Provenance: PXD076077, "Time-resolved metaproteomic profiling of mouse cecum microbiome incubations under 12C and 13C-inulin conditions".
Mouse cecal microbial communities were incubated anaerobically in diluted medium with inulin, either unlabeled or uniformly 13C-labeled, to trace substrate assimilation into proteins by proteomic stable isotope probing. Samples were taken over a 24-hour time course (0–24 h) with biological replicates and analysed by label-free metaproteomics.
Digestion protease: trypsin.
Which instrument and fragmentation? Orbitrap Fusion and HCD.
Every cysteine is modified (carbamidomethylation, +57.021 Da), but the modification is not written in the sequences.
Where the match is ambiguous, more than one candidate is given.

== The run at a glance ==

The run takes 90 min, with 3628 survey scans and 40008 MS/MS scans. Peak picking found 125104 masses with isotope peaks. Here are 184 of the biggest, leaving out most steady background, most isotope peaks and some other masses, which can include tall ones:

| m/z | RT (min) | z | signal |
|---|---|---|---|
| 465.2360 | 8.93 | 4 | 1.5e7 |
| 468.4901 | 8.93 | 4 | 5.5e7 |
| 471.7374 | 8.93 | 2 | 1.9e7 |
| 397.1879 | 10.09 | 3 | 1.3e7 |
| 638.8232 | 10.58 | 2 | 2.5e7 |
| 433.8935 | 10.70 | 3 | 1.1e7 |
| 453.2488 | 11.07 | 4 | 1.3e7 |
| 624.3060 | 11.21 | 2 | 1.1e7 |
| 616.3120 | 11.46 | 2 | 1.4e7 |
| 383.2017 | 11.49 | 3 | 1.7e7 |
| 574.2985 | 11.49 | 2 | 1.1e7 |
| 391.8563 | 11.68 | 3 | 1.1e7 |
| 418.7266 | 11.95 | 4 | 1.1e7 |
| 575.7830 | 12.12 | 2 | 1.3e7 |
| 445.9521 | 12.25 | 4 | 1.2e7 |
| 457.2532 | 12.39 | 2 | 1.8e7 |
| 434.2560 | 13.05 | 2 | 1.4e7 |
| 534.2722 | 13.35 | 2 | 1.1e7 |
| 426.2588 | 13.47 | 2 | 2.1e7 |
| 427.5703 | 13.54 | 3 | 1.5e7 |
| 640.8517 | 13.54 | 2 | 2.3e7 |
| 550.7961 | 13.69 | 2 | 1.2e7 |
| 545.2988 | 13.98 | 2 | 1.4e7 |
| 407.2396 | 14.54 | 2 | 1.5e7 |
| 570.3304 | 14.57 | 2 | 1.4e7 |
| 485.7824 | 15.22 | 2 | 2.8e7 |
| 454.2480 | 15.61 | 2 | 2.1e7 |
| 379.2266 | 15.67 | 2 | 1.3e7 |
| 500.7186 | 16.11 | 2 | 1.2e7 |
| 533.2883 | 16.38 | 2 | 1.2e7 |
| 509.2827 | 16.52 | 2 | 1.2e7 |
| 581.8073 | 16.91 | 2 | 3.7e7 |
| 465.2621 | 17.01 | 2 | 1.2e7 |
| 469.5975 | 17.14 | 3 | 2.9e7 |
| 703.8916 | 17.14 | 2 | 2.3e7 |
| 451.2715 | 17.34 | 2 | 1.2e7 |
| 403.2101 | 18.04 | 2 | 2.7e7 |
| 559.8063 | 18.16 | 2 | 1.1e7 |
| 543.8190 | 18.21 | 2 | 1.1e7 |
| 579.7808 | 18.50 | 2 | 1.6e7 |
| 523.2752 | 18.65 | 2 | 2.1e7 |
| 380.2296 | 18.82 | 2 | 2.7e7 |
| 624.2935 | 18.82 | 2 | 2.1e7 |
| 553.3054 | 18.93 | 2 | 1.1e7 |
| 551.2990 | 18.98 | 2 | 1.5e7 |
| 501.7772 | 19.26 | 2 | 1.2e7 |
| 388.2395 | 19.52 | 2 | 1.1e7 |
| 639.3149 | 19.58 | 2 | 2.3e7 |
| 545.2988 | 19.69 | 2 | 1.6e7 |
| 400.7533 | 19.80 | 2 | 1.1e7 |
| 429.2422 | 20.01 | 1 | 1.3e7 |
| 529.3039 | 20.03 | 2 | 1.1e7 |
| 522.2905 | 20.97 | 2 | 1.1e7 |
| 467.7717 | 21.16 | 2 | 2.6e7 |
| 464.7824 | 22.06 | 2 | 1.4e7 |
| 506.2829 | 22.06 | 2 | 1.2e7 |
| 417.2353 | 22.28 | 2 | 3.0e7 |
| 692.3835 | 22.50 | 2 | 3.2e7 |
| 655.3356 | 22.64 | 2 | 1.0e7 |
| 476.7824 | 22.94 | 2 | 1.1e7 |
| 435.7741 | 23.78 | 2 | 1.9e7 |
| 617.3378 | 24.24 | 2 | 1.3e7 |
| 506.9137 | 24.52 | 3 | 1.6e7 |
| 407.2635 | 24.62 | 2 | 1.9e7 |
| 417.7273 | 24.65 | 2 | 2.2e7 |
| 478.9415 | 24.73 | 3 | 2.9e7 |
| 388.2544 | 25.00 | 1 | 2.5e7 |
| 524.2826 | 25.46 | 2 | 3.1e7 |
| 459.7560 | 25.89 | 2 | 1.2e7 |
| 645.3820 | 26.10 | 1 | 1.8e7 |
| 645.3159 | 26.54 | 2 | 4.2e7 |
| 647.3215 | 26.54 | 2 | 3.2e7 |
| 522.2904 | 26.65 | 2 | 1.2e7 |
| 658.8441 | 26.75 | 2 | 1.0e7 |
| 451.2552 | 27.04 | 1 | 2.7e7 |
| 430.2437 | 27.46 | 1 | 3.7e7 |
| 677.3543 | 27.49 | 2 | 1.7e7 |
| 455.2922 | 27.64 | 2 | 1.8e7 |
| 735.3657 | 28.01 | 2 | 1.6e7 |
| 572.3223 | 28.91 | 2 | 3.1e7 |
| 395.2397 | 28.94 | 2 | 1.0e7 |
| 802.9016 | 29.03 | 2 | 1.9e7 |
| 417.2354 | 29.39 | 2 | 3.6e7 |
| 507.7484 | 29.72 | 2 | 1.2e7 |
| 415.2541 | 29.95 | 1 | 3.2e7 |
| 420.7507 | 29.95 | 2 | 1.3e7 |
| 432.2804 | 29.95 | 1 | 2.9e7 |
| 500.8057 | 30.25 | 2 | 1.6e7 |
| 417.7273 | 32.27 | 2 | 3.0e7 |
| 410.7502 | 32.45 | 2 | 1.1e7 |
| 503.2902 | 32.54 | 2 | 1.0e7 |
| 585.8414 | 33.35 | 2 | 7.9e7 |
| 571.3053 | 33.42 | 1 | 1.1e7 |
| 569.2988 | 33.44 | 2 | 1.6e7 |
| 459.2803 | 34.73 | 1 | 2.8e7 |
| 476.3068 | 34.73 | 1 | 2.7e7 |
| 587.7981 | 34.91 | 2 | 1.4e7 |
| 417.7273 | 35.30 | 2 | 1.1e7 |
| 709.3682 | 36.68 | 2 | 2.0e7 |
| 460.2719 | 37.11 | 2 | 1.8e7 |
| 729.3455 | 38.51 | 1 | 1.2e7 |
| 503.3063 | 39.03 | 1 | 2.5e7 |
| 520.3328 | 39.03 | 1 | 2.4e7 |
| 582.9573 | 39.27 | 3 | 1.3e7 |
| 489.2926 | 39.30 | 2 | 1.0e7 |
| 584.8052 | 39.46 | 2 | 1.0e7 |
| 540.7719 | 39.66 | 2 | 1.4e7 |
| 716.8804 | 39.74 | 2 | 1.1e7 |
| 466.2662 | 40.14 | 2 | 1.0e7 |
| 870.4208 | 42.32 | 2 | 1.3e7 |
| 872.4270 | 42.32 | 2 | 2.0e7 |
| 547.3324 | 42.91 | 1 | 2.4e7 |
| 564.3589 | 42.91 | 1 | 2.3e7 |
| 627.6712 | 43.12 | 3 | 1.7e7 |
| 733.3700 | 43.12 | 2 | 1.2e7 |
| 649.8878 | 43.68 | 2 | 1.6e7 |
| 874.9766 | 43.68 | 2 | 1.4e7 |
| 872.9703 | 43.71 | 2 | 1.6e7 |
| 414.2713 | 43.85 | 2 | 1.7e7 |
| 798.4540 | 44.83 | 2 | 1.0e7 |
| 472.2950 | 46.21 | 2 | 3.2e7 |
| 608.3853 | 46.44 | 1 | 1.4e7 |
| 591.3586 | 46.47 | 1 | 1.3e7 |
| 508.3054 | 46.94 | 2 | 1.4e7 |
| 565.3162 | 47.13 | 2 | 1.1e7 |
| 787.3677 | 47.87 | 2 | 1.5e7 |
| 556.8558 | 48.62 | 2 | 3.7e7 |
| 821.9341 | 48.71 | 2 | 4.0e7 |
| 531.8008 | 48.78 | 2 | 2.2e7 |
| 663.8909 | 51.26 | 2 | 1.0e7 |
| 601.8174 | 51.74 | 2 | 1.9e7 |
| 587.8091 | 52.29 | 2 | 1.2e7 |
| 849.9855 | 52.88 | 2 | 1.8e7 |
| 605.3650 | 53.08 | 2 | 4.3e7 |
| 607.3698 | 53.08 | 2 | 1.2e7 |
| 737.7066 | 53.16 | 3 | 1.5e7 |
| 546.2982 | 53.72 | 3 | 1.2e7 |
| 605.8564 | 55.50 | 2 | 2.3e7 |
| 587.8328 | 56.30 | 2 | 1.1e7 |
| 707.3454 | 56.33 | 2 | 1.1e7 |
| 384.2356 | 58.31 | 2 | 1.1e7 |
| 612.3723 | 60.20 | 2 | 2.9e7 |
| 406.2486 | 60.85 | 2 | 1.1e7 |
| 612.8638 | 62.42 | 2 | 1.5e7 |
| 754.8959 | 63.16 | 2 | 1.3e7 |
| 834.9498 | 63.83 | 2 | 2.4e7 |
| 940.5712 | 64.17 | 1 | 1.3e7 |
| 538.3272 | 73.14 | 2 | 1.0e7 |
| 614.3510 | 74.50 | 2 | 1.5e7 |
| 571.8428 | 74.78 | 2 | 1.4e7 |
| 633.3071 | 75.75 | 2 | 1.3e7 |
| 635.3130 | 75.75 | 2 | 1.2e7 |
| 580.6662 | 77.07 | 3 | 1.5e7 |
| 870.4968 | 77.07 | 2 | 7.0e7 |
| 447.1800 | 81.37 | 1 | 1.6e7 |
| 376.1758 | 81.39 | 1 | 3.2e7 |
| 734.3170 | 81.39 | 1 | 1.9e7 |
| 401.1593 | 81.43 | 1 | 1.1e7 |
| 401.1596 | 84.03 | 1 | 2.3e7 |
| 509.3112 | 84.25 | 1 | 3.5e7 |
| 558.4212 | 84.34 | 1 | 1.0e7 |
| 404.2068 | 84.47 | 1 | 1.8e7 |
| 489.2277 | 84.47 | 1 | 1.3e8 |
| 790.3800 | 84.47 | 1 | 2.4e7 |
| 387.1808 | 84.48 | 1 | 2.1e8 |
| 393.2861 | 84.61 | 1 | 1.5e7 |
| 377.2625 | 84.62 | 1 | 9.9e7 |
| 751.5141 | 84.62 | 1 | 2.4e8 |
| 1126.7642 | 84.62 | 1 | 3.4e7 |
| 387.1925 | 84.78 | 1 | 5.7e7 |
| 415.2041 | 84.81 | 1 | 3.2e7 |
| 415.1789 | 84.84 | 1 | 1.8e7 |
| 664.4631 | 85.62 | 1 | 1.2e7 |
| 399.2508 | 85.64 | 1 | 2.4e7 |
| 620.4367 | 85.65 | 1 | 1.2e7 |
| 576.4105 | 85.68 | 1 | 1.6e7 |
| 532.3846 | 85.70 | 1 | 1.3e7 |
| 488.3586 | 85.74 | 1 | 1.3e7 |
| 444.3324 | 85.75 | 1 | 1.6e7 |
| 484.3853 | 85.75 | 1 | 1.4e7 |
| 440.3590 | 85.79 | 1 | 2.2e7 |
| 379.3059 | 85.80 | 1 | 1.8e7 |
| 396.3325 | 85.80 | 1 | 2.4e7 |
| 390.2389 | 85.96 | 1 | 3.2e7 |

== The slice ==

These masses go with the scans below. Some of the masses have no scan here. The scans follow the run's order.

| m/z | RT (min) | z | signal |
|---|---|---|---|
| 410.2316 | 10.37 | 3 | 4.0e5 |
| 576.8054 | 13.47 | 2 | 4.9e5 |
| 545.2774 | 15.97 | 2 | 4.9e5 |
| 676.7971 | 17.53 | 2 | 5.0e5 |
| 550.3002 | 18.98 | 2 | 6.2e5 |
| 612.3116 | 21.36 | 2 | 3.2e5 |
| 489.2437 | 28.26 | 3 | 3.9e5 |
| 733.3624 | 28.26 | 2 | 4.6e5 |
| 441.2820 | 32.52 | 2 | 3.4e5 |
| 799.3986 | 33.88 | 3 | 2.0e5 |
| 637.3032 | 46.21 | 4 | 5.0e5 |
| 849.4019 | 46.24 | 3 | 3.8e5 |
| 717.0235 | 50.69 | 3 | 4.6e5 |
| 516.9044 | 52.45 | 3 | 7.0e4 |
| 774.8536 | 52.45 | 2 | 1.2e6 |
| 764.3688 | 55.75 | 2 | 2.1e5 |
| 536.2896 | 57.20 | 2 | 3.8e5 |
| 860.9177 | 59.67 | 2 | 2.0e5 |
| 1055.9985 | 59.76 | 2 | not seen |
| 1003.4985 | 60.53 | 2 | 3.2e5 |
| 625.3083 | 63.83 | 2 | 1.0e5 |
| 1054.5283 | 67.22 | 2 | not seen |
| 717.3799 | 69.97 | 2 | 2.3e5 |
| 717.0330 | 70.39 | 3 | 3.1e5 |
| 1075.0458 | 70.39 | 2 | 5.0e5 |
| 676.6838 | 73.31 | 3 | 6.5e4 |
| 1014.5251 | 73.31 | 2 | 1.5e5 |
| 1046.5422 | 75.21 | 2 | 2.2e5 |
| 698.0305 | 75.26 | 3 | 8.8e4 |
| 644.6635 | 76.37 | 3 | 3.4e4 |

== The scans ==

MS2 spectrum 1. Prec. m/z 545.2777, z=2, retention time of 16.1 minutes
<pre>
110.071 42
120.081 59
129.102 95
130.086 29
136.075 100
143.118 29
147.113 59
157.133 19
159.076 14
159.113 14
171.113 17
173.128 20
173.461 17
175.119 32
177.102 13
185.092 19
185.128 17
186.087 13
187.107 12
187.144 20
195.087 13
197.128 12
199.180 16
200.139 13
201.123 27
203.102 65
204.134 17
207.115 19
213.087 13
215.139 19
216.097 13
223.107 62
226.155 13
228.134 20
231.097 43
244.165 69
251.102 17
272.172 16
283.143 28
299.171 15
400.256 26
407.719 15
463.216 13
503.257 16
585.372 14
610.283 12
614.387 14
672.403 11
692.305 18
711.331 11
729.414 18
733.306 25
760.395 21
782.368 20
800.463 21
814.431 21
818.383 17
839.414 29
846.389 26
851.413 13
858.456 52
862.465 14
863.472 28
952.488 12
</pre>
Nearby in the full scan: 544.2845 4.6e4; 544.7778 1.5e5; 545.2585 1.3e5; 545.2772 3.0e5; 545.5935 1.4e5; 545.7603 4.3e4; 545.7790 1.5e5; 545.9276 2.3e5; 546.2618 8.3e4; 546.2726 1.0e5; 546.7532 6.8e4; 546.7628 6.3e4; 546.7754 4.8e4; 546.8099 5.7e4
Fragment ions: 147.11: y(1) +K, 400.26: y(4) +GPV, 614.39: y(6) +TL, 729.41: y(7) +D, 858.46: y(8) +E, 231.10: b(2) +TE, 129.10: y(1)-H2O, 130.09: y(1)-NH3, 213.09: b(2)-H2O, 203.10: a(2)
Peptide call: TEEDTLGPVK with an M+1 precursor, 90%; or HGFYNNIPK, 5%
The fragments do not clearly separate these candidates.

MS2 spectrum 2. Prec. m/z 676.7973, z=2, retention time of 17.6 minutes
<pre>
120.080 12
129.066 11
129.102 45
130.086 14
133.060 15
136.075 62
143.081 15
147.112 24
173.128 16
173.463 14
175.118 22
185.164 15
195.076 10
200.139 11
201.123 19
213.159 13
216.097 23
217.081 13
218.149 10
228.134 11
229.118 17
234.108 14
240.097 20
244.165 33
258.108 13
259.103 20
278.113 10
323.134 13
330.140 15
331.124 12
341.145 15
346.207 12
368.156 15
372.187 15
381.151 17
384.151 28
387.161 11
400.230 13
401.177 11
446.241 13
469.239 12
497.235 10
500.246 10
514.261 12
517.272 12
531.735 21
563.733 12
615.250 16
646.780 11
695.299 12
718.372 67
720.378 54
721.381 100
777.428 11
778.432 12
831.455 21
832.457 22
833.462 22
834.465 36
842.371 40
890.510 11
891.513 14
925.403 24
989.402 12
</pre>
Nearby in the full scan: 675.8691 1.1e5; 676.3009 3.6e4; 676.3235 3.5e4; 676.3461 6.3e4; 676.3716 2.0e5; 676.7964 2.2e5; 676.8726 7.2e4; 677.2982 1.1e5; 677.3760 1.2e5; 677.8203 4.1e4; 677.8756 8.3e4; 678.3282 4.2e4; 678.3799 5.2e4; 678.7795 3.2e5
Fragment ions: 133.06: y(1) +N, 234.11: y(2) +T, 381.15: b(3) +ENH, 615.25: b(5) +YA, 842.37: b(8) +VGA, 217.08: y(2)-NH3, 330.14: y(3)-H2O, 331.12: y(3)-NH3, 216.10: a(2), 136.08: Y immonium
Peptide call: ENHYAVGAYNTN, 75%

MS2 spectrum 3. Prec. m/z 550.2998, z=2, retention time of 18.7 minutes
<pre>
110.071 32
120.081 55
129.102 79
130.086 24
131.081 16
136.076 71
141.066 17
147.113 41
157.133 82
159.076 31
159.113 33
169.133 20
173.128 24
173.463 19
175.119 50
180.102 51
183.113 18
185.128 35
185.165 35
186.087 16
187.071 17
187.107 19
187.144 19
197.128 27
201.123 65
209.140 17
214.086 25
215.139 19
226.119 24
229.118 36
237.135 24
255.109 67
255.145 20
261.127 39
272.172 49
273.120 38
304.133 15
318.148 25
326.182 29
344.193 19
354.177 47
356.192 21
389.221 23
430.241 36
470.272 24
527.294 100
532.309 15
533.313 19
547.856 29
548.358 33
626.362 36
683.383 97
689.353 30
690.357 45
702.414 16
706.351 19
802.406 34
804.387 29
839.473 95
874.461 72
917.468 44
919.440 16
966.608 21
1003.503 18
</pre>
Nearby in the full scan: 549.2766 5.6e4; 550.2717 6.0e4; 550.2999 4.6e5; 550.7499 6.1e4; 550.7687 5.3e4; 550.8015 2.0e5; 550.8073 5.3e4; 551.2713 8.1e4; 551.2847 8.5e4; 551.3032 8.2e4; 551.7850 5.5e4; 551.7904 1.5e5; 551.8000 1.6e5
Fragment ions: 175.12: y(1) +R, 430.24: y(4) +PAS, 626.36: y(6) +PV, 683.38: y(7) +G, 839.47: y(9) +GV, 261.13: b(2) +IM[Oxidation], 318.15: b(3) +G, 197.13: b(2)-CH4SO
Peptide call: IM[Oxidation]GVGPVPASR, 99%

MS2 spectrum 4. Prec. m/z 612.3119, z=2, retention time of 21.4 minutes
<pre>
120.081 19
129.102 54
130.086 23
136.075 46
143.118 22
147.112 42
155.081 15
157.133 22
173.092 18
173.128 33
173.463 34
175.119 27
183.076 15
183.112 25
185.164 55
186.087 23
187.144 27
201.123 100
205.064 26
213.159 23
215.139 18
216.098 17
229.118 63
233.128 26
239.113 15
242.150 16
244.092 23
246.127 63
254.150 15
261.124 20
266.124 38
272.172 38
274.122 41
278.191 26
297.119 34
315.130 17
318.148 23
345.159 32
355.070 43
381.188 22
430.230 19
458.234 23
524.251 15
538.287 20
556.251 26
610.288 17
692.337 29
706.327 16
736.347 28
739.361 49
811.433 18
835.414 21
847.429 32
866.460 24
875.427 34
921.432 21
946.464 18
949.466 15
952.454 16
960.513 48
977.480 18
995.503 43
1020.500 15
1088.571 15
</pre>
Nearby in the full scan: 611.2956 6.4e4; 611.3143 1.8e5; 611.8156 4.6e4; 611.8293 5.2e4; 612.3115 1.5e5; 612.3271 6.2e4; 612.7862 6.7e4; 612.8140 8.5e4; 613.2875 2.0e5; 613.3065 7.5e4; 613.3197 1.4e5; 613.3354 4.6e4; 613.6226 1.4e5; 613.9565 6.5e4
Fragment ions: 147.11: y(1) +K, 538.29: y(4) +YVE, 866.46: y(8), 995.50: y(9) +E, 229.12: b(2) +VE, 129.10: y(1)-H2O, 130.09: y(1)-NH3, 201.12: a(2), 216.10: int. GAS, 136.08: Y immonium
Peptide call: VEEGASIYVEK, 90%

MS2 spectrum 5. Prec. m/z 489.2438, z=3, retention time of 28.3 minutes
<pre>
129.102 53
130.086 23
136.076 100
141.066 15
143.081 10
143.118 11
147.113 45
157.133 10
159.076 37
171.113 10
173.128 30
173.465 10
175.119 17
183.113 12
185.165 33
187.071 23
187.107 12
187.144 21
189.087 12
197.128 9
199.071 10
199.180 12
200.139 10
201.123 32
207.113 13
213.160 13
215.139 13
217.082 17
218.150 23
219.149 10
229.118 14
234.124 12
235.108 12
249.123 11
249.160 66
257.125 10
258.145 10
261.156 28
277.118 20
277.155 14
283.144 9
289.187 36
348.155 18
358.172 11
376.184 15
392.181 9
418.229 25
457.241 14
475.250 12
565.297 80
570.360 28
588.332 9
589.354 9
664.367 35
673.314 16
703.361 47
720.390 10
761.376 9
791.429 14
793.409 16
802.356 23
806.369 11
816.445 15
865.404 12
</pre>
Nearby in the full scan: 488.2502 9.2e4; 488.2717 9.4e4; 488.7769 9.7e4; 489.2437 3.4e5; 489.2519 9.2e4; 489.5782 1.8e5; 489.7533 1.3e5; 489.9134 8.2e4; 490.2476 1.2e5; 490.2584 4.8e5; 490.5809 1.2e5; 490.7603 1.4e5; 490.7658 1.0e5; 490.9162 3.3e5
Fragment ions: 147.11: y(1) +K, 218.15: y(2) +A, 289.19: y(3) +A, 418.23: y(4) +E, 565.30: y(5) +F, 664.37: y(6) +V, 793.41: y(7) +E, 358.17: b(3) +KND, 457.24: b(4) +V, 673.31: b(6) +SE, 802.36: b(7) +E, 129.10: y(1)-H2O, 130.09: y(1)-NH3, 200.14: y(2)-H2O, 201.12: y(2)-NH3, 348.16: int. FEA, 376.18: int. EVF
Peptide call: KNDVSEEVFEAAK, 99%

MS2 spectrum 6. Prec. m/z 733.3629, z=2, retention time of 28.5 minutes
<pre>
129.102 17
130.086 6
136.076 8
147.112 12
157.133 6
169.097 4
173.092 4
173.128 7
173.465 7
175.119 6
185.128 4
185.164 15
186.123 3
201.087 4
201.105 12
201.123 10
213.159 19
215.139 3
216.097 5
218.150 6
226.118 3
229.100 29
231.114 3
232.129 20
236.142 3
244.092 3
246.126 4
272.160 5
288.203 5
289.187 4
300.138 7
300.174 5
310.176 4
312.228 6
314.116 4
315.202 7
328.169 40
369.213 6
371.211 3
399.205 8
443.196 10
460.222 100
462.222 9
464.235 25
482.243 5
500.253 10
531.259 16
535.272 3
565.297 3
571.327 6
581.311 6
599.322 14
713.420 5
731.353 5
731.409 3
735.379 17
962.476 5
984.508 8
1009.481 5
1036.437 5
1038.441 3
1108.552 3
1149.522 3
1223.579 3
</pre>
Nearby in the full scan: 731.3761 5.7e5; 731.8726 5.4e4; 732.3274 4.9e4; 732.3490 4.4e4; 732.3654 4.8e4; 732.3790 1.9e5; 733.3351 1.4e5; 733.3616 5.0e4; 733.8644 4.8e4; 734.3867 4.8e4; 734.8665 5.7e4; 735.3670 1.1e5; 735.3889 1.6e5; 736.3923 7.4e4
The same neutral mass as scan 5, at another charge and at about the same time. Recurring here: scan 5's y(1), y(2), y(3) and y(5).
Fragment ions: 147.11: y(1) +K, 218.15: y(2) +A, 289.19: y(3) +A, 565.30: y(5) +FE, 1009.48: y(9), 1108.55: y(10) +V, 1223.58: y(11) +D, 129.10: y(1)-H2O, 130.09: y(1)-NH3, 201.12: y(2)-NH3, 272.16: y(3)-NH3, 226.12: b(2)-NH3
Peptide call: KNDVSEEVFEAAK, 90%

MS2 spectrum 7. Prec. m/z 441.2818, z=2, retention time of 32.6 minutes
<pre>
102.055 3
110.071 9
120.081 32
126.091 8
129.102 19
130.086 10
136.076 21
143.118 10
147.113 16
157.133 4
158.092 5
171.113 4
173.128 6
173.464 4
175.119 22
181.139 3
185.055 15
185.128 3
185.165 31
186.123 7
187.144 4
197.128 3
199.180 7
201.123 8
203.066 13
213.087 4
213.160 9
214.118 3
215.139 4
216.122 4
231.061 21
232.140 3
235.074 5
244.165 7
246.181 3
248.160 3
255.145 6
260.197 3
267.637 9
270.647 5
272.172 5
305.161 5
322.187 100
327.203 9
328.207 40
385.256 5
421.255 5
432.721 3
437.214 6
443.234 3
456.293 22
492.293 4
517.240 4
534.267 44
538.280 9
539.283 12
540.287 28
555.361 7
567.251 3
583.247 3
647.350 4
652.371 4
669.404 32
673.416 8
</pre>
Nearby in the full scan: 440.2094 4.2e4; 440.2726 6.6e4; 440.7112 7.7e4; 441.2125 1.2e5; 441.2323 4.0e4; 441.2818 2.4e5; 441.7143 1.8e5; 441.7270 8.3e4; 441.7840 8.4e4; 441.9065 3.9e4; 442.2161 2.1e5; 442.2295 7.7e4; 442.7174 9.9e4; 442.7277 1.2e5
Fragment ions: 175.12: y(1) +R, 272.17: y(2) +P, 385.26: y(3) +L, 456.29: y(4) +A, 555.36: y(5) +V, 669.40: y(6) +N, 213.16: b(2) +LV, 327.20: b(3) +N, 158.09: y(1)-NH3, 255.15: y(2)-NH3, 652.37: y(6)-NH3, 185.17: a(2)
Peptide call: LVNVALPR, 99%

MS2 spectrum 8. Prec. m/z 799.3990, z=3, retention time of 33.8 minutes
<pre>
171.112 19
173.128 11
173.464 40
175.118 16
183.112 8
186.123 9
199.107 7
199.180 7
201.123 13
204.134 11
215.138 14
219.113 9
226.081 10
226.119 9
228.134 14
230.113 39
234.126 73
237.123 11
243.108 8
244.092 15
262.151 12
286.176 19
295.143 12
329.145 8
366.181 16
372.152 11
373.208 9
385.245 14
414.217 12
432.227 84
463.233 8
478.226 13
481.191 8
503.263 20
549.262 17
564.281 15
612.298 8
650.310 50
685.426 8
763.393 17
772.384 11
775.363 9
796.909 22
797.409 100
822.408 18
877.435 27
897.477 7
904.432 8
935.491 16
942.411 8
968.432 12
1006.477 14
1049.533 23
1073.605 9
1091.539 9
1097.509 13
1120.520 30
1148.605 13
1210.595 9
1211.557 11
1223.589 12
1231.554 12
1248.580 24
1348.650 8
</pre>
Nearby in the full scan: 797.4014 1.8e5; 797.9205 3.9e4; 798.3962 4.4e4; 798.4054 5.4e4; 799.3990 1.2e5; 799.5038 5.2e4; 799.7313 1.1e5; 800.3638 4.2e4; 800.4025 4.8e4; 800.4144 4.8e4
Fragment ions: none made
Peptide call: no peptide assigned

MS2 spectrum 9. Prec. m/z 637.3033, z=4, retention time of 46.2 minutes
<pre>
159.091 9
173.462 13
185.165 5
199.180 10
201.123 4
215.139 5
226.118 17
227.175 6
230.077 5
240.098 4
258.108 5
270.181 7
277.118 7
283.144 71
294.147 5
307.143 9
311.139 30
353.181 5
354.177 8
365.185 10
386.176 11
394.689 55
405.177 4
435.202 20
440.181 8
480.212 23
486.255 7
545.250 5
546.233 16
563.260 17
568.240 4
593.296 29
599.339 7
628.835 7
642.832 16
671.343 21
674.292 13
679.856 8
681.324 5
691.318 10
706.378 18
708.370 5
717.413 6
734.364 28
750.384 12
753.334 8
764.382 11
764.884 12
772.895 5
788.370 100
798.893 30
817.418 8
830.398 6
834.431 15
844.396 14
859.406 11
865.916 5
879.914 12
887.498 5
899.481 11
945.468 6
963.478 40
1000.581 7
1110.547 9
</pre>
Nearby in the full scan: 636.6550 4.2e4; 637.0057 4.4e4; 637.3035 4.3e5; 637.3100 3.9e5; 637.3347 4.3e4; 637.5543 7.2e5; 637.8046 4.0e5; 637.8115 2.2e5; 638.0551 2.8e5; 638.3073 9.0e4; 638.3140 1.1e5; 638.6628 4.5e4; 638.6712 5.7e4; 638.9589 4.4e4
Fragment ions: 307.14: y(2) +CK, 435.20: y(4) +GA, 563.26: y(5) +Q, 691.32: y(6) +Q, 788.37: y(7) +P, 394.69: y(7)++, 859.41: y(8) +A, 486.26: b(4), 599.34: b(5) +I, 593.30: b(11)++, 642.83: b(12)++ +V, 671.34: b(13)++ +G, 764.38: b(14)++ +W, 844.40: b(15)++ +C, 879.91: b(16)++ +A, 546.23: y(5)-NH3, 674.29: y(6)-NH3, 386.18: y(7)-NH3++, 1110.55: b(10)-H2O, 215.14: a(2), 201.12: int. IS, 226.12: int. PQ, 354.18: int. PQQ, 159.09: W immonium, 764.88: b(14)++ isotope
Peptide call: EIKDISGFTHGVGWCAPQQGACK, 85%; or KIEDISGFTHGVGWCAPQQGACK, 5%
The fragments do not clearly separate these candidates.

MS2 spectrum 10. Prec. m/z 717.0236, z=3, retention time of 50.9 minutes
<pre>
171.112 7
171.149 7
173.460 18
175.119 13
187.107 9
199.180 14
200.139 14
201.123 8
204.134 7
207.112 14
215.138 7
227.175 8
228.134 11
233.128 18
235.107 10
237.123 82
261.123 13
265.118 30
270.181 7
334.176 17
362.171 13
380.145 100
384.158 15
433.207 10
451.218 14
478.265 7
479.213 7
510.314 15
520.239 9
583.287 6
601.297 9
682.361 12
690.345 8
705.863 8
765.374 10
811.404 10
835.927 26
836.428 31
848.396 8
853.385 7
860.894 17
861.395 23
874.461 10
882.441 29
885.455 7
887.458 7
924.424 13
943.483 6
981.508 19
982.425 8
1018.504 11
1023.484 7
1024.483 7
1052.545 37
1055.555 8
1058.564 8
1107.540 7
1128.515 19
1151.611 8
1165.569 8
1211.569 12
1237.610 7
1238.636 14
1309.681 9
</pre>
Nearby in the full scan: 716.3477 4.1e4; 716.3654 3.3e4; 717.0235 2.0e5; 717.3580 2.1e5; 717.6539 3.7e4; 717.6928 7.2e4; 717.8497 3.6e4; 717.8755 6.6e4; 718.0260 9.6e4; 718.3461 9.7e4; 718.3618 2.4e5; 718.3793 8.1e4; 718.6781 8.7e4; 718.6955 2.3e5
Fragment ions: 175.12: y(1) +R, 510.31: y(4) +HVV, 682.36: y(6) +GD, 811.40: y(7) +E, 882.44: y(8) +A, 981.51: y(9) +V, 1052.55: y(10) +A, 1151.61: y(11) +V, 1238.64: y(12) +S, 1309.68: y(13) +A, 705.86: y(14)++ +T, 835.93: y(16)++ +PY, 885.46: y(17)++ +V, 265.12: b(2) +TY, 380.15: b(3) +D, 479.21: b(4) +V, 433.21: y(8)-NH3++, 237.12: a(2), 451.22: a(4), 171.11: int. VA, 187.11: int. SV, 233.13: int. PY-CO, 261.12: int. PY, 270.18: int. VAV, 362.17: int. PYT, 520.24: int. PYTAS, 836.43: y(16)++ isotope
Peptide call: TYDVPYTASVAVAEGDHVVR, 99%

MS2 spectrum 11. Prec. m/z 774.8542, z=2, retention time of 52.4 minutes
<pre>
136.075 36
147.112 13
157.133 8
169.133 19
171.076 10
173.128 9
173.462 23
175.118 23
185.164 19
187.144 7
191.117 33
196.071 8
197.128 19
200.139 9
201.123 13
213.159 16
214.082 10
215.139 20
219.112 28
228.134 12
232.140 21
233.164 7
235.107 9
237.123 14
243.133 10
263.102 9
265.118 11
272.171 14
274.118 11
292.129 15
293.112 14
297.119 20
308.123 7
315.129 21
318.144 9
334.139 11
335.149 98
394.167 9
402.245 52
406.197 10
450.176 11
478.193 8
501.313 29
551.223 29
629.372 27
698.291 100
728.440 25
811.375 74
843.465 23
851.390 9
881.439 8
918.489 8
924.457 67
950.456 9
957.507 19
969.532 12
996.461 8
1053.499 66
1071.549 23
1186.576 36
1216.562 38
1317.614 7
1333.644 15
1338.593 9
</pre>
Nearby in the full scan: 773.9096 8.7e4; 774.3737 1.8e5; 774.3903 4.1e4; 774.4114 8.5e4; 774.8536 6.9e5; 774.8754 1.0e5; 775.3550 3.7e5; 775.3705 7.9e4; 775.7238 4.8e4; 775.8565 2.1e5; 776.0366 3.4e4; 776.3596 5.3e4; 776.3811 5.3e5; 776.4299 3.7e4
Fragment ions: 175.12: y(1) +R, 335.15: y(2) +C, 450.18: y(3) +D, 551.22: y(4) +T, 698.29: y(5) +F, 811.38: y(6) +I, 924.46: y(7) +L, 1053.50: y(8) +E, 1216.56: y(9) +Y, 1317.61: y(10) +T, 214.08: b(3)-H2O, 315.13: b(4)-H2O, 478.19: b(5)-H2O, 215.14: int. EL-CO, 237.12: int. TY-CO, 243.13: int. EL, 265.12: int. TY, 293.11: int. YE, 406.20: int. YEL, 136.08: Y immonium
Peptide call: GSSTYELIFTDCR, 99%

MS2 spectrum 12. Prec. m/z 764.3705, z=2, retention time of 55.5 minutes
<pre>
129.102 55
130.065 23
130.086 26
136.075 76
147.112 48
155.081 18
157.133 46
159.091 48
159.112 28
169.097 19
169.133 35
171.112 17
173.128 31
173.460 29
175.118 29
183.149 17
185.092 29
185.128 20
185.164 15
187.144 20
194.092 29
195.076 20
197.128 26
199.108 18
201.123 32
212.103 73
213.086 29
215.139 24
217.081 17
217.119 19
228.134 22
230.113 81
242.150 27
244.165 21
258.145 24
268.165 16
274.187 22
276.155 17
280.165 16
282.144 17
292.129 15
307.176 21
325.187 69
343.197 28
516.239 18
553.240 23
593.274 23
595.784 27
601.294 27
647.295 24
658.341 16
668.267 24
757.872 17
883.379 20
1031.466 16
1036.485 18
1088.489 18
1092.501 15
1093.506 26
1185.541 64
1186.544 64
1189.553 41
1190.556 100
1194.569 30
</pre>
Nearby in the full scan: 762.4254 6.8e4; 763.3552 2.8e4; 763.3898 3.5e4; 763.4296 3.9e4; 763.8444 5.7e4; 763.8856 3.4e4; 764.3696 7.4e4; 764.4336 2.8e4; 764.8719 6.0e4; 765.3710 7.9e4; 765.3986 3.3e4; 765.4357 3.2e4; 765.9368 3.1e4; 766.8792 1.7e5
Fragment ions: 147.11: y(1) +K, 276.16: y(2) +E, 1031.47: y(8), 516.24: y(8)++, 1088.49: y(9) +G, 1185.54: y(10) +P, 593.27: y(10)++, 230.11: b(2) +QT, 343.20: b(3) +L, 129.10: y(1)-H2O, 130.09: y(1)-NH3, 258.15: y(2)-H2O, 212.10: b(2)-H2O, 213.09: b(2)-NH3, 325.19: b(3)-H2O, 268.17: int. LPG, 553.24: int. PGPWD, 668.27: int. PGPWDD, 159.09: W immonium, 1186.54: y(10) isotope
Peptide call: QTLPGPWDDIEEK, 99%

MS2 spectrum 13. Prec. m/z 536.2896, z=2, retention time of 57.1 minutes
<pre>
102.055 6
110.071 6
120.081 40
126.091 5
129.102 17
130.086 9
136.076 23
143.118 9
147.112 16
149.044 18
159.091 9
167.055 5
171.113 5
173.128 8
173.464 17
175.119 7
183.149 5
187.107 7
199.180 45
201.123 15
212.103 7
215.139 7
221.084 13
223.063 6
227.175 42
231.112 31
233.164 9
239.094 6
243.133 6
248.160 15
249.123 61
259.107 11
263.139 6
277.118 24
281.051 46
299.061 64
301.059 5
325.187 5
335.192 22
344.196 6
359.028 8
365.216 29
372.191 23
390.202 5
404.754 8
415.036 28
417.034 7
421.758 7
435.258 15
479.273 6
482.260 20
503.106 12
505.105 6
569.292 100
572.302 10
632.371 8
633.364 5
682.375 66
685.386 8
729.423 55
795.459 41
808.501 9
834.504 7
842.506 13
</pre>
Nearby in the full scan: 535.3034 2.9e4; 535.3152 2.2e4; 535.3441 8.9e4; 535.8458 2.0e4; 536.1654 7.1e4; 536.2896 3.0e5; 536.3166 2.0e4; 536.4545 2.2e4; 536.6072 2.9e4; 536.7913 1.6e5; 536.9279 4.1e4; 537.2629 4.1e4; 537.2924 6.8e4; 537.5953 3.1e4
Fragment ions: 147.11: y(1) +K, 248.16: y(2) +T, 335.19: y(3) +S, 482.26: y(4) +F, 569.29: y(5) +S, 682.38: y(6) +L, 795.46: y(7) +L, 277.12: b(2) +EF, 390.20: b(3) +L, 129.10: y(1)-H2O, 130.09: y(1)-NH3, 259.11: b(2)-H2O, 372.19: b(3)-H2O, 572.30: b(5)-H2O, 102.06: a(1), 249.12: a(2), 173.13: int. LS-CO, 199.18: int. LL-CO, 201.12: int. LS, 227.18: int. LL, 120.08: F immonium
Peptide call: EFLLSFSTK, 99%

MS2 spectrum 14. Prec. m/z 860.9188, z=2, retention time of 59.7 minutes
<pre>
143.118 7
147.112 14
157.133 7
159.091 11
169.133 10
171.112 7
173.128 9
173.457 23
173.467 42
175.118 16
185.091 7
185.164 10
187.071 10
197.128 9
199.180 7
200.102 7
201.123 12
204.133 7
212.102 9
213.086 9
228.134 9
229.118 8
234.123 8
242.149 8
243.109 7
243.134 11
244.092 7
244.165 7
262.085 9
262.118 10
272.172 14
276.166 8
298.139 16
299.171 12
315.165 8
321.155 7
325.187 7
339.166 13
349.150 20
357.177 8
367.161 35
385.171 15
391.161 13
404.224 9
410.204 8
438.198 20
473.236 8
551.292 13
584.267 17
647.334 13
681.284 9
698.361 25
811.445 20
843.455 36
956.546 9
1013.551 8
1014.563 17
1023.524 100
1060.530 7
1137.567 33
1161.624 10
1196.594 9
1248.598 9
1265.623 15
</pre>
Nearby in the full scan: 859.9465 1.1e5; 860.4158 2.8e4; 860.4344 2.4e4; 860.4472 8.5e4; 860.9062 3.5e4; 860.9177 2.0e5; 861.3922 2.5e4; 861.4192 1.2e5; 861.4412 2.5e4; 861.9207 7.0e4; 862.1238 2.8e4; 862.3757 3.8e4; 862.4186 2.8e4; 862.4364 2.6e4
Fragment ions: none made
Peptide call: unknown

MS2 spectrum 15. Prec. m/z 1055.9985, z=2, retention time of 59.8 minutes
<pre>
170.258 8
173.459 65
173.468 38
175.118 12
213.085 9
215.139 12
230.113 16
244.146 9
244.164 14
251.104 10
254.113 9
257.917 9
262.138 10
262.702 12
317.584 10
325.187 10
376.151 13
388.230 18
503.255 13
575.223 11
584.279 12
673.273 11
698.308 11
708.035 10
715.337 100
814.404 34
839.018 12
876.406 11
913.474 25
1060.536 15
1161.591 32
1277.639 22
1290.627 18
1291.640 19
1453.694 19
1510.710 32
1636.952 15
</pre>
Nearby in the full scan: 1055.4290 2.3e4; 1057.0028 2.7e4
Fragment ions: 175.12: y(1) +R, 388.23: y(4) +VGG, 503.26: y(5) +D, 715.34: y(7) +PD, 814.40: y(8) +V, 913.47: y(9) +V, 1060.54: y(10) +F, 1290.63: y(12) +E[Methyl]S, 1453.69: y(13) +Y, 1510.71: y(14) +G, 698.31: y(7)-NH3, 325.19: b(4)-H2O, 213.09: int. PD, 1291.64: y(12) isotope
Peptide call: GLATEEGYE[Methyl]SFVVPDDVGGR, 35%

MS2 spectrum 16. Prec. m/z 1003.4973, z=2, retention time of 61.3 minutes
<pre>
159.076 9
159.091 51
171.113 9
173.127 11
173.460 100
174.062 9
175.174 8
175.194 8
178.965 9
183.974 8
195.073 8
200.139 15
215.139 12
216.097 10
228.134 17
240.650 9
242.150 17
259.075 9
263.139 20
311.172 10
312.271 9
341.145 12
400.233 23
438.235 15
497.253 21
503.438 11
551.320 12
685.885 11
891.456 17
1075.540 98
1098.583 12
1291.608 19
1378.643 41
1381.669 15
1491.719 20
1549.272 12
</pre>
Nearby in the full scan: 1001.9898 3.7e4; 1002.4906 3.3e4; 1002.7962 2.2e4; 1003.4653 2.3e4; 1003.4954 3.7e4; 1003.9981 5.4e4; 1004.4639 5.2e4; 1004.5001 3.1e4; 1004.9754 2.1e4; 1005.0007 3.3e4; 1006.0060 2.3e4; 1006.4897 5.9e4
Fragment ions: 438.24: y(4), 551.32: y(5) +L, 891.46: y(8) +PQD, 1075.54: y(10) +PS, 1291.61: y(12) +SE, 1378.64: y(13) +S, 1491.72: y(14) +L, 171.11: b(2) +IG, 242.15: b(3) +A, 200.14: y(2)-H2O, 497.25: b(5)-H2O, 341.15: int. PQD, 159.09: W immonium
Peptide call: IGAWSLSSEPSPQDLYGAK, 99%

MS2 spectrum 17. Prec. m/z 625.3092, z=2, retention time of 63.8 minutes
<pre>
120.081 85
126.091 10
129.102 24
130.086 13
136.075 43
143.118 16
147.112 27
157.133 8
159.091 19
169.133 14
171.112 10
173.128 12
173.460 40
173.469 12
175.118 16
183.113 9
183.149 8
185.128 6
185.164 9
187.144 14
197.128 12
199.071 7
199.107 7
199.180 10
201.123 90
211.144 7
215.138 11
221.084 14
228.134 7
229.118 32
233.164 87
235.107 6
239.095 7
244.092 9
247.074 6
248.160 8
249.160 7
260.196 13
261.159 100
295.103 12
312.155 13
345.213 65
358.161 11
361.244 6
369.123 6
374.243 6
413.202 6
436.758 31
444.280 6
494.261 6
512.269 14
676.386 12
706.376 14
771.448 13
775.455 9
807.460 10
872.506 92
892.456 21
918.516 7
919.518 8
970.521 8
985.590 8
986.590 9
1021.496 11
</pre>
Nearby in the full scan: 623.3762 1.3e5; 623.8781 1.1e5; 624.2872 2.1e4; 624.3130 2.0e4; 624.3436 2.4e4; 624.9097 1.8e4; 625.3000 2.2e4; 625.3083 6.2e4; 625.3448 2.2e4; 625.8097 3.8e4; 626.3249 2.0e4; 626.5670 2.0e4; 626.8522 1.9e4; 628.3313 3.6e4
Fragment ions: 147.11: y(1) +K, 248.16: y(2) +T, 345.21: y(3) +P, 444.28: y(4) +V, 706.38: y(6) +DF, 892.46: y(7) +W, 1021.50: y(8) +E, 229.12: b(2) +DL, 358.16: b(3) +E, 129.10: y(1)-H2O, 130.09: y(1)-NH3, 201.12: a(2), 120.08: F immonium, 159.09: W immonium
Peptide call: DLEWDFVPTK, 99%

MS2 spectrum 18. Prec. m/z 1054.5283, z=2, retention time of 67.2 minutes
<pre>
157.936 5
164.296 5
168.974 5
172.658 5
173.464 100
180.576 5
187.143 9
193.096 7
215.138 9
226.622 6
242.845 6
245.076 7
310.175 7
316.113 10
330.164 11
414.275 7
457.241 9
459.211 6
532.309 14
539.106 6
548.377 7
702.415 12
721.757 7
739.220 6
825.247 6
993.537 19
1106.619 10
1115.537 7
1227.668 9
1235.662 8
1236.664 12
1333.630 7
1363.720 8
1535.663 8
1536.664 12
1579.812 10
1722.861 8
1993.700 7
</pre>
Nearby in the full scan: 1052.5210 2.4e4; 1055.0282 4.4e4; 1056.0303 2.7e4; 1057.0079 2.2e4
Fragment ions: 532.31: y(5), 702.42: y(7) +AV, 993.54: y(9) +YQ, 1106.62: y(10) +I, 1235.66: y(11) +E, 1363.72: y(12) +Q, 215.14: b(2) +TL, 330.16: b(3) +D, 459.21: b(4) +E, 187.14: a(2), 316.11: int. DEA, 1236.66: y(11) isotope
Peptide call: TLDEASQQEIYQAVANTVK, 99%

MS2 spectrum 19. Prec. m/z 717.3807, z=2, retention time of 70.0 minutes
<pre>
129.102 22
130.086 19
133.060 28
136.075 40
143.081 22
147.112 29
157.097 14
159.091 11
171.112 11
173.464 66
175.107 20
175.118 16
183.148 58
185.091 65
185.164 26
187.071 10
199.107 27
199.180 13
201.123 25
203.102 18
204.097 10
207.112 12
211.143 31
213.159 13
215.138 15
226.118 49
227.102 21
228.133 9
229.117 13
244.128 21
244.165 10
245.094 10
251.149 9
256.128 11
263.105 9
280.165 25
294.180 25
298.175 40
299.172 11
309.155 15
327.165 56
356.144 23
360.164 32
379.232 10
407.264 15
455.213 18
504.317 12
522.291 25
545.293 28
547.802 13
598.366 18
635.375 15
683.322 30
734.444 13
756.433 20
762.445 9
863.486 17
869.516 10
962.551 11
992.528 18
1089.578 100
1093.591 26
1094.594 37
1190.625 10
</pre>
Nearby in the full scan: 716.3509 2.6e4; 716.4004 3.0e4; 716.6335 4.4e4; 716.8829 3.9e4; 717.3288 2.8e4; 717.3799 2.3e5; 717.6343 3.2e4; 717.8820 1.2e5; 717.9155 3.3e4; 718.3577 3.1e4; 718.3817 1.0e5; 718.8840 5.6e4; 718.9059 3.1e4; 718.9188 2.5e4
Fragment ions: 147.11: y(1) +K, 294.18: y(2) +F, 407.26: y(3) +I, 522.29: y(4) +D, 635.38: y(5) +I, 734.44: y(6) +V, 863.49: y(7) +E, 992.53: y(8) +E, 1089.58: y(9) +P, 545.29: y(9)++, 1190.63: y(10) +T, 143.08: b(2) +AA, 244.13: b(3) +T, 129.10: y(1)-H2O, 130.09: y(1)-NH3, 226.12: b(3)-H2O, 327.17: b(4)-H2O, 356.14: int. PEE, 455.21: int. PEEV, 683.32: int. PEEVID
Peptide call: AATTPEEVIDIFK, 99%

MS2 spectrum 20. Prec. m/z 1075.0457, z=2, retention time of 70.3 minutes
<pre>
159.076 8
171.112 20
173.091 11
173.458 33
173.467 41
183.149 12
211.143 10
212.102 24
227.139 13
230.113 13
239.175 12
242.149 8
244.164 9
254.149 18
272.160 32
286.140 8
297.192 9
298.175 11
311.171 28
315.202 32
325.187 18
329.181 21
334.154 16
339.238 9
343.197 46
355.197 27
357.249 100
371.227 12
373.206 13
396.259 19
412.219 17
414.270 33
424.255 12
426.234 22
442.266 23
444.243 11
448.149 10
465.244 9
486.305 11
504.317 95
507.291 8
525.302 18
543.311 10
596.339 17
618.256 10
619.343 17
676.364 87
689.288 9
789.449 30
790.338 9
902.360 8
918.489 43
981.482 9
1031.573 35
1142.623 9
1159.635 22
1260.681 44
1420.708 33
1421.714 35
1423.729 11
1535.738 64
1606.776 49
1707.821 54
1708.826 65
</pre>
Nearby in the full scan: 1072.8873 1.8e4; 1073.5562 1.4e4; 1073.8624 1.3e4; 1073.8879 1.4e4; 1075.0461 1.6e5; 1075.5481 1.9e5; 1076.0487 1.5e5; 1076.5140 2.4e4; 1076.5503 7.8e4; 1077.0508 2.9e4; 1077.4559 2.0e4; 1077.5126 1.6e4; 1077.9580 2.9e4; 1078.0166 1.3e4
Fragment ions: 357.25: y(3) +PLK, 504.32: y(4) +F, 619.34: y(5) +D, 676.36: y(6) +G, 789.45: y(7) +I, 918.49: y(8) +E, 1031.57: y(9) +L, 1159.64: y(10) +Q, 1260.68: y(11) +T, 1420.71: y(12) +C, 1535.74: y(13) +D, 1606.78: y(14) +A, 1707.82: y(15) +T, 171.11: b(2) +VA, 272.16: b(3) +T, 329.18: b(4) +G, 442.27: b(5) +L, 543.31: b(6) +T, 339.24: y(3)-H2O, 486.31: y(4)-H2O, 981.48: y(18)-NH3++, 254.15: b(3)-H2O, 311.17: b(4)-H2O, 424.26: b(5)-H2O, 525.30: b(6)-H2O, 596.34: b(7)-H2O, 244.16: a(3), 414.27: a(5), 159.08: int. TG, 173.09: int. AT, 183.15: int. PL-CO, 211.14: int. PL, 212.10: int. TQ-H2O, 230.11: int. TQ, 242.15: int. QL, 286.14: int. IGD, 325.19: int. TQL-H2O, 343.20: int. TQL, 373.21: int. TGLT, 448.15: int. TADC, 1421.71: y(12) isotope, 1708.83: y(15) isotope
Peptide call: VATGLTADCTQLEIGDFPLK, 99%

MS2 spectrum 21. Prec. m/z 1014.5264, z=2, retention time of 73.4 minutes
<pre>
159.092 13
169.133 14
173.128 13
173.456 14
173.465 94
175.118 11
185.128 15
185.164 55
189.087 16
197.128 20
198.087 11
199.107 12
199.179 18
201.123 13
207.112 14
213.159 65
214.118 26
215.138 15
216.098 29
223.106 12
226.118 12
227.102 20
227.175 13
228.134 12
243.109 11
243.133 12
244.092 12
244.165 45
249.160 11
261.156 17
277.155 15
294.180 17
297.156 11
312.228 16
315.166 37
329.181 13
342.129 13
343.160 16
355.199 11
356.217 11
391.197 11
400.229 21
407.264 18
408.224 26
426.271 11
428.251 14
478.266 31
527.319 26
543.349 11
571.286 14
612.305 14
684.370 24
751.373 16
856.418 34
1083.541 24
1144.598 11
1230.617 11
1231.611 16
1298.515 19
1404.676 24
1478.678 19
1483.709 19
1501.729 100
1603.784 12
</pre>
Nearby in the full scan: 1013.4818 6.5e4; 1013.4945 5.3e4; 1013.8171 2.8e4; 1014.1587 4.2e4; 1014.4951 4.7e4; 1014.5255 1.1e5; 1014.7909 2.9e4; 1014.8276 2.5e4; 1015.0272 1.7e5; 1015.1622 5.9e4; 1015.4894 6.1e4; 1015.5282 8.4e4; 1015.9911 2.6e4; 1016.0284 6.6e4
Fragment ions: 294.18: y(2) +FK, 408.22: y(3) +N, 571.29: y(4) +Y, 684.37: y(5) +L, 856.42: y(7) +GD, 1083.54: y(10) +GGI, 1230.62: y(11) +F, 1404.68: y(13) +SS, 1501.73: y(14) +P, 751.37: y(14)++, 213.16: b(2) +IV, 312.23: b(3) +V, 426.27: b(4) +N, 527.32: b(5) +T, 277.16: y(2)-NH3, 391.20: y(3)-NH3, 1483.71: y(14)-H2O, 1603.78: b(16)-NH3, 185.16: a(2), 228.13: int. GGI, 297.16: int. VNT-H2O, 315.17: int. VNT, 343.16: int. GIGD, 1231.61: y(11) isotope
Peptide call: IVVNTPSSFGGIGDLYNFK, 99%

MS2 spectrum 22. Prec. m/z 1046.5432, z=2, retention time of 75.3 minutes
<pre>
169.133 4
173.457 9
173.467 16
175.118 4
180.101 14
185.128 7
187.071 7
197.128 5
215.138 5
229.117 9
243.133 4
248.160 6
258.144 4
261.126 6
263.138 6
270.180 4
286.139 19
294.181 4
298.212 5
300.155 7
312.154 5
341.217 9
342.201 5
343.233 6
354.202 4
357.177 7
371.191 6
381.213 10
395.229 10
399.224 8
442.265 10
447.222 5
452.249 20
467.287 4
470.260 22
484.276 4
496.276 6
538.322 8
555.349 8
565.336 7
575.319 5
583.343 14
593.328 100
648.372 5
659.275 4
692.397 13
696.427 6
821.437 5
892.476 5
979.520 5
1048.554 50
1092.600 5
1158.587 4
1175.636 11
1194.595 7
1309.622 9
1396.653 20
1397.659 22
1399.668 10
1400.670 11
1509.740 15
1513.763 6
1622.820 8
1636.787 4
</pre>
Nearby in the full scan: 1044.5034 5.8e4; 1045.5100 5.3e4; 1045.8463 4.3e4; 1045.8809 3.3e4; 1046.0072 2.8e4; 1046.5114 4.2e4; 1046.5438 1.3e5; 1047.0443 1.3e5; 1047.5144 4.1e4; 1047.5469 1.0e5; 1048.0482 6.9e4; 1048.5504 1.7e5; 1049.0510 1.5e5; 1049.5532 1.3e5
Fragment ions: 248.16: y(2) +TK, 395.23: y(3) +F, 496.28: y(4) +T, 593.33: y(5) +P, 692.40: y(6) +V, 821.44: y(7) +E, 892.48: y(8) +A, 1194.60: y(11) +STN, 1309.62: y(12) +D, 1396.65: y(13) +S, 1509.74: y(14) +L, 1622.82: y(15) +L, 187.07: b(2) +EG, 286.14: b(3) +V, 399.22: b(4) +L, 470.26: b(5) +A, 583.34: b(6) +L, 696.43: b(7) +L, 575.32: y(5)-H2O, 381.21: b(4)-H2O, 452.25: b(5)-H2O, 565.34: b(6)-H2O, 258.14: a(3), 442.27: a(5), 555.35: a(6), 169.13: int. VP-CO, 185.13: int. LA, 197.13: int. VP, 229.12: int. EV, 270.18: int. GVL, 298.21: int. LAL, 300.16: int. AEV, 341.22: int. GVLA, 447.22: int. PTFT, 1397.66: y(13) isotope
Peptide call: EGVLALLSDSTNAEVPTFTK, 99%

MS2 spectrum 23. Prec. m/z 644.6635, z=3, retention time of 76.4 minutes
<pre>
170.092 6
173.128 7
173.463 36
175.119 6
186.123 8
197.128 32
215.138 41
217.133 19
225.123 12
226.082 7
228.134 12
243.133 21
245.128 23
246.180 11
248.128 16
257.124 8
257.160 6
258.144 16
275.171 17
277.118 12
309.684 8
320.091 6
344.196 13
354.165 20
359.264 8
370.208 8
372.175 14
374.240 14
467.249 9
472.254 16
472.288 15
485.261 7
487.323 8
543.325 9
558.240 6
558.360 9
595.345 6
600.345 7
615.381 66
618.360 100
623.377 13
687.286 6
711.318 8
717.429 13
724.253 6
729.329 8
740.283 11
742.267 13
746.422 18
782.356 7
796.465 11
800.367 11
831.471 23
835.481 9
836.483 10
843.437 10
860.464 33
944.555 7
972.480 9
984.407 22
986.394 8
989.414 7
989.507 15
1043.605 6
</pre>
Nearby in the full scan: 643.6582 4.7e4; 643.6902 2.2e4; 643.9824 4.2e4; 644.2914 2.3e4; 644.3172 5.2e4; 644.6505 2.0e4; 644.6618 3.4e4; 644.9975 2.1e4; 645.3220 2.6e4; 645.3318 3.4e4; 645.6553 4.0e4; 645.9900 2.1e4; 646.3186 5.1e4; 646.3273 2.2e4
Fragment ions: 246.18: y(2) +VK, 359.26: y(3) +L, 487.32: y(4) +Q, 558.36: y(5) +A, 615.38: y(6) +G, 746.42: y(7) +M, 860.46: y(8) +N, 989.51: y(9) +E, 243.13: b(2) +EI, 372.18: b(3) +E, 485.26: b(4) +L, 843.44: y(8)-NH3, 972.48: y(9)-NH3, 225.12: b(2)-H2O, 354.17: b(3)-H2O, 467.25: b(4)-H2O, 215.14: a(2), 257.12: int. GAQ, 370.21: int. GAQL
Peptide call: EIELPDPFENMGAQLVK with an M+2 precursor, 99%

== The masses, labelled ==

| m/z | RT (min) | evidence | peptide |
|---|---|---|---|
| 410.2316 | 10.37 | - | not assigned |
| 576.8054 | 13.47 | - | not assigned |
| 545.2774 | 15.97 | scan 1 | TEEDTLGPVK with an M+1 precursor |
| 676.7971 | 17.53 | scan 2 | ENHYAVGAYNTN (uncertain) |
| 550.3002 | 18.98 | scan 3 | IM[Oxidation]GVGPVPASR |
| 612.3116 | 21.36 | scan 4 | VEEGASIYVEK |
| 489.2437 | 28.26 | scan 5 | KNDVSEEVFEAAK |
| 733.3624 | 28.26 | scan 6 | KNDVSEEVFEAAK |
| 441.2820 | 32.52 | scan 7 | LVNVALPR |
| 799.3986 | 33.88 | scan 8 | not assigned |
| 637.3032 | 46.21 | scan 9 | EIKDISGFTHGVGWCAPQQGACK |
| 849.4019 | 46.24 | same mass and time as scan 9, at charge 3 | EIKDISGFTHGVGWCAPQQGACK |
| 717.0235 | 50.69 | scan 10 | TYDVPYTASVAVAEGDHVVR |
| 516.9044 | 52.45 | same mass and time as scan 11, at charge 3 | GSSTYELIFTDCR |
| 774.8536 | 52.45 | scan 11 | GSSTYELIFTDCR |
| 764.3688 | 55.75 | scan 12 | QTLPGPWDDIEEK |
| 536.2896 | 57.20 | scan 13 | EFLLSFSTK |
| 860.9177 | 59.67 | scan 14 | not assigned |
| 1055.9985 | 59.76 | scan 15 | GLATEEGYE[Methyl]SFVVPDDVGGR (only a guess) |
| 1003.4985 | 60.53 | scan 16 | IGAWSLSSEPSPQDLYGAK |
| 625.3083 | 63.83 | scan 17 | DLEWDFVPTK |
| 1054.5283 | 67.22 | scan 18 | TLDEASQQEIYQAVANTVK |
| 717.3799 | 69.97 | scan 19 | AATTPEEVIDIFK |
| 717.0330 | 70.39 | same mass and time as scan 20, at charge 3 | VATGLTADCTQLEIGDFPLK |
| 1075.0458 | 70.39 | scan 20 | VATGLTADCTQLEIGDFPLK |
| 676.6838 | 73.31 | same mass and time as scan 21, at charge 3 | IVVNTPSSFGGIGDLYNFK |
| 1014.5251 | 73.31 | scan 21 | IVVNTPSSFGGIGDLYNFK |
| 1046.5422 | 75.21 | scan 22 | EGVLALLSDSTNAEVPTFTK |
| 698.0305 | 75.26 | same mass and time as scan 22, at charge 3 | EGVLALLSDSTNAEVPTFTK |
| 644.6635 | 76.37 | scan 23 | EIELPDPFENMGAQLVK with an M+2 precursor |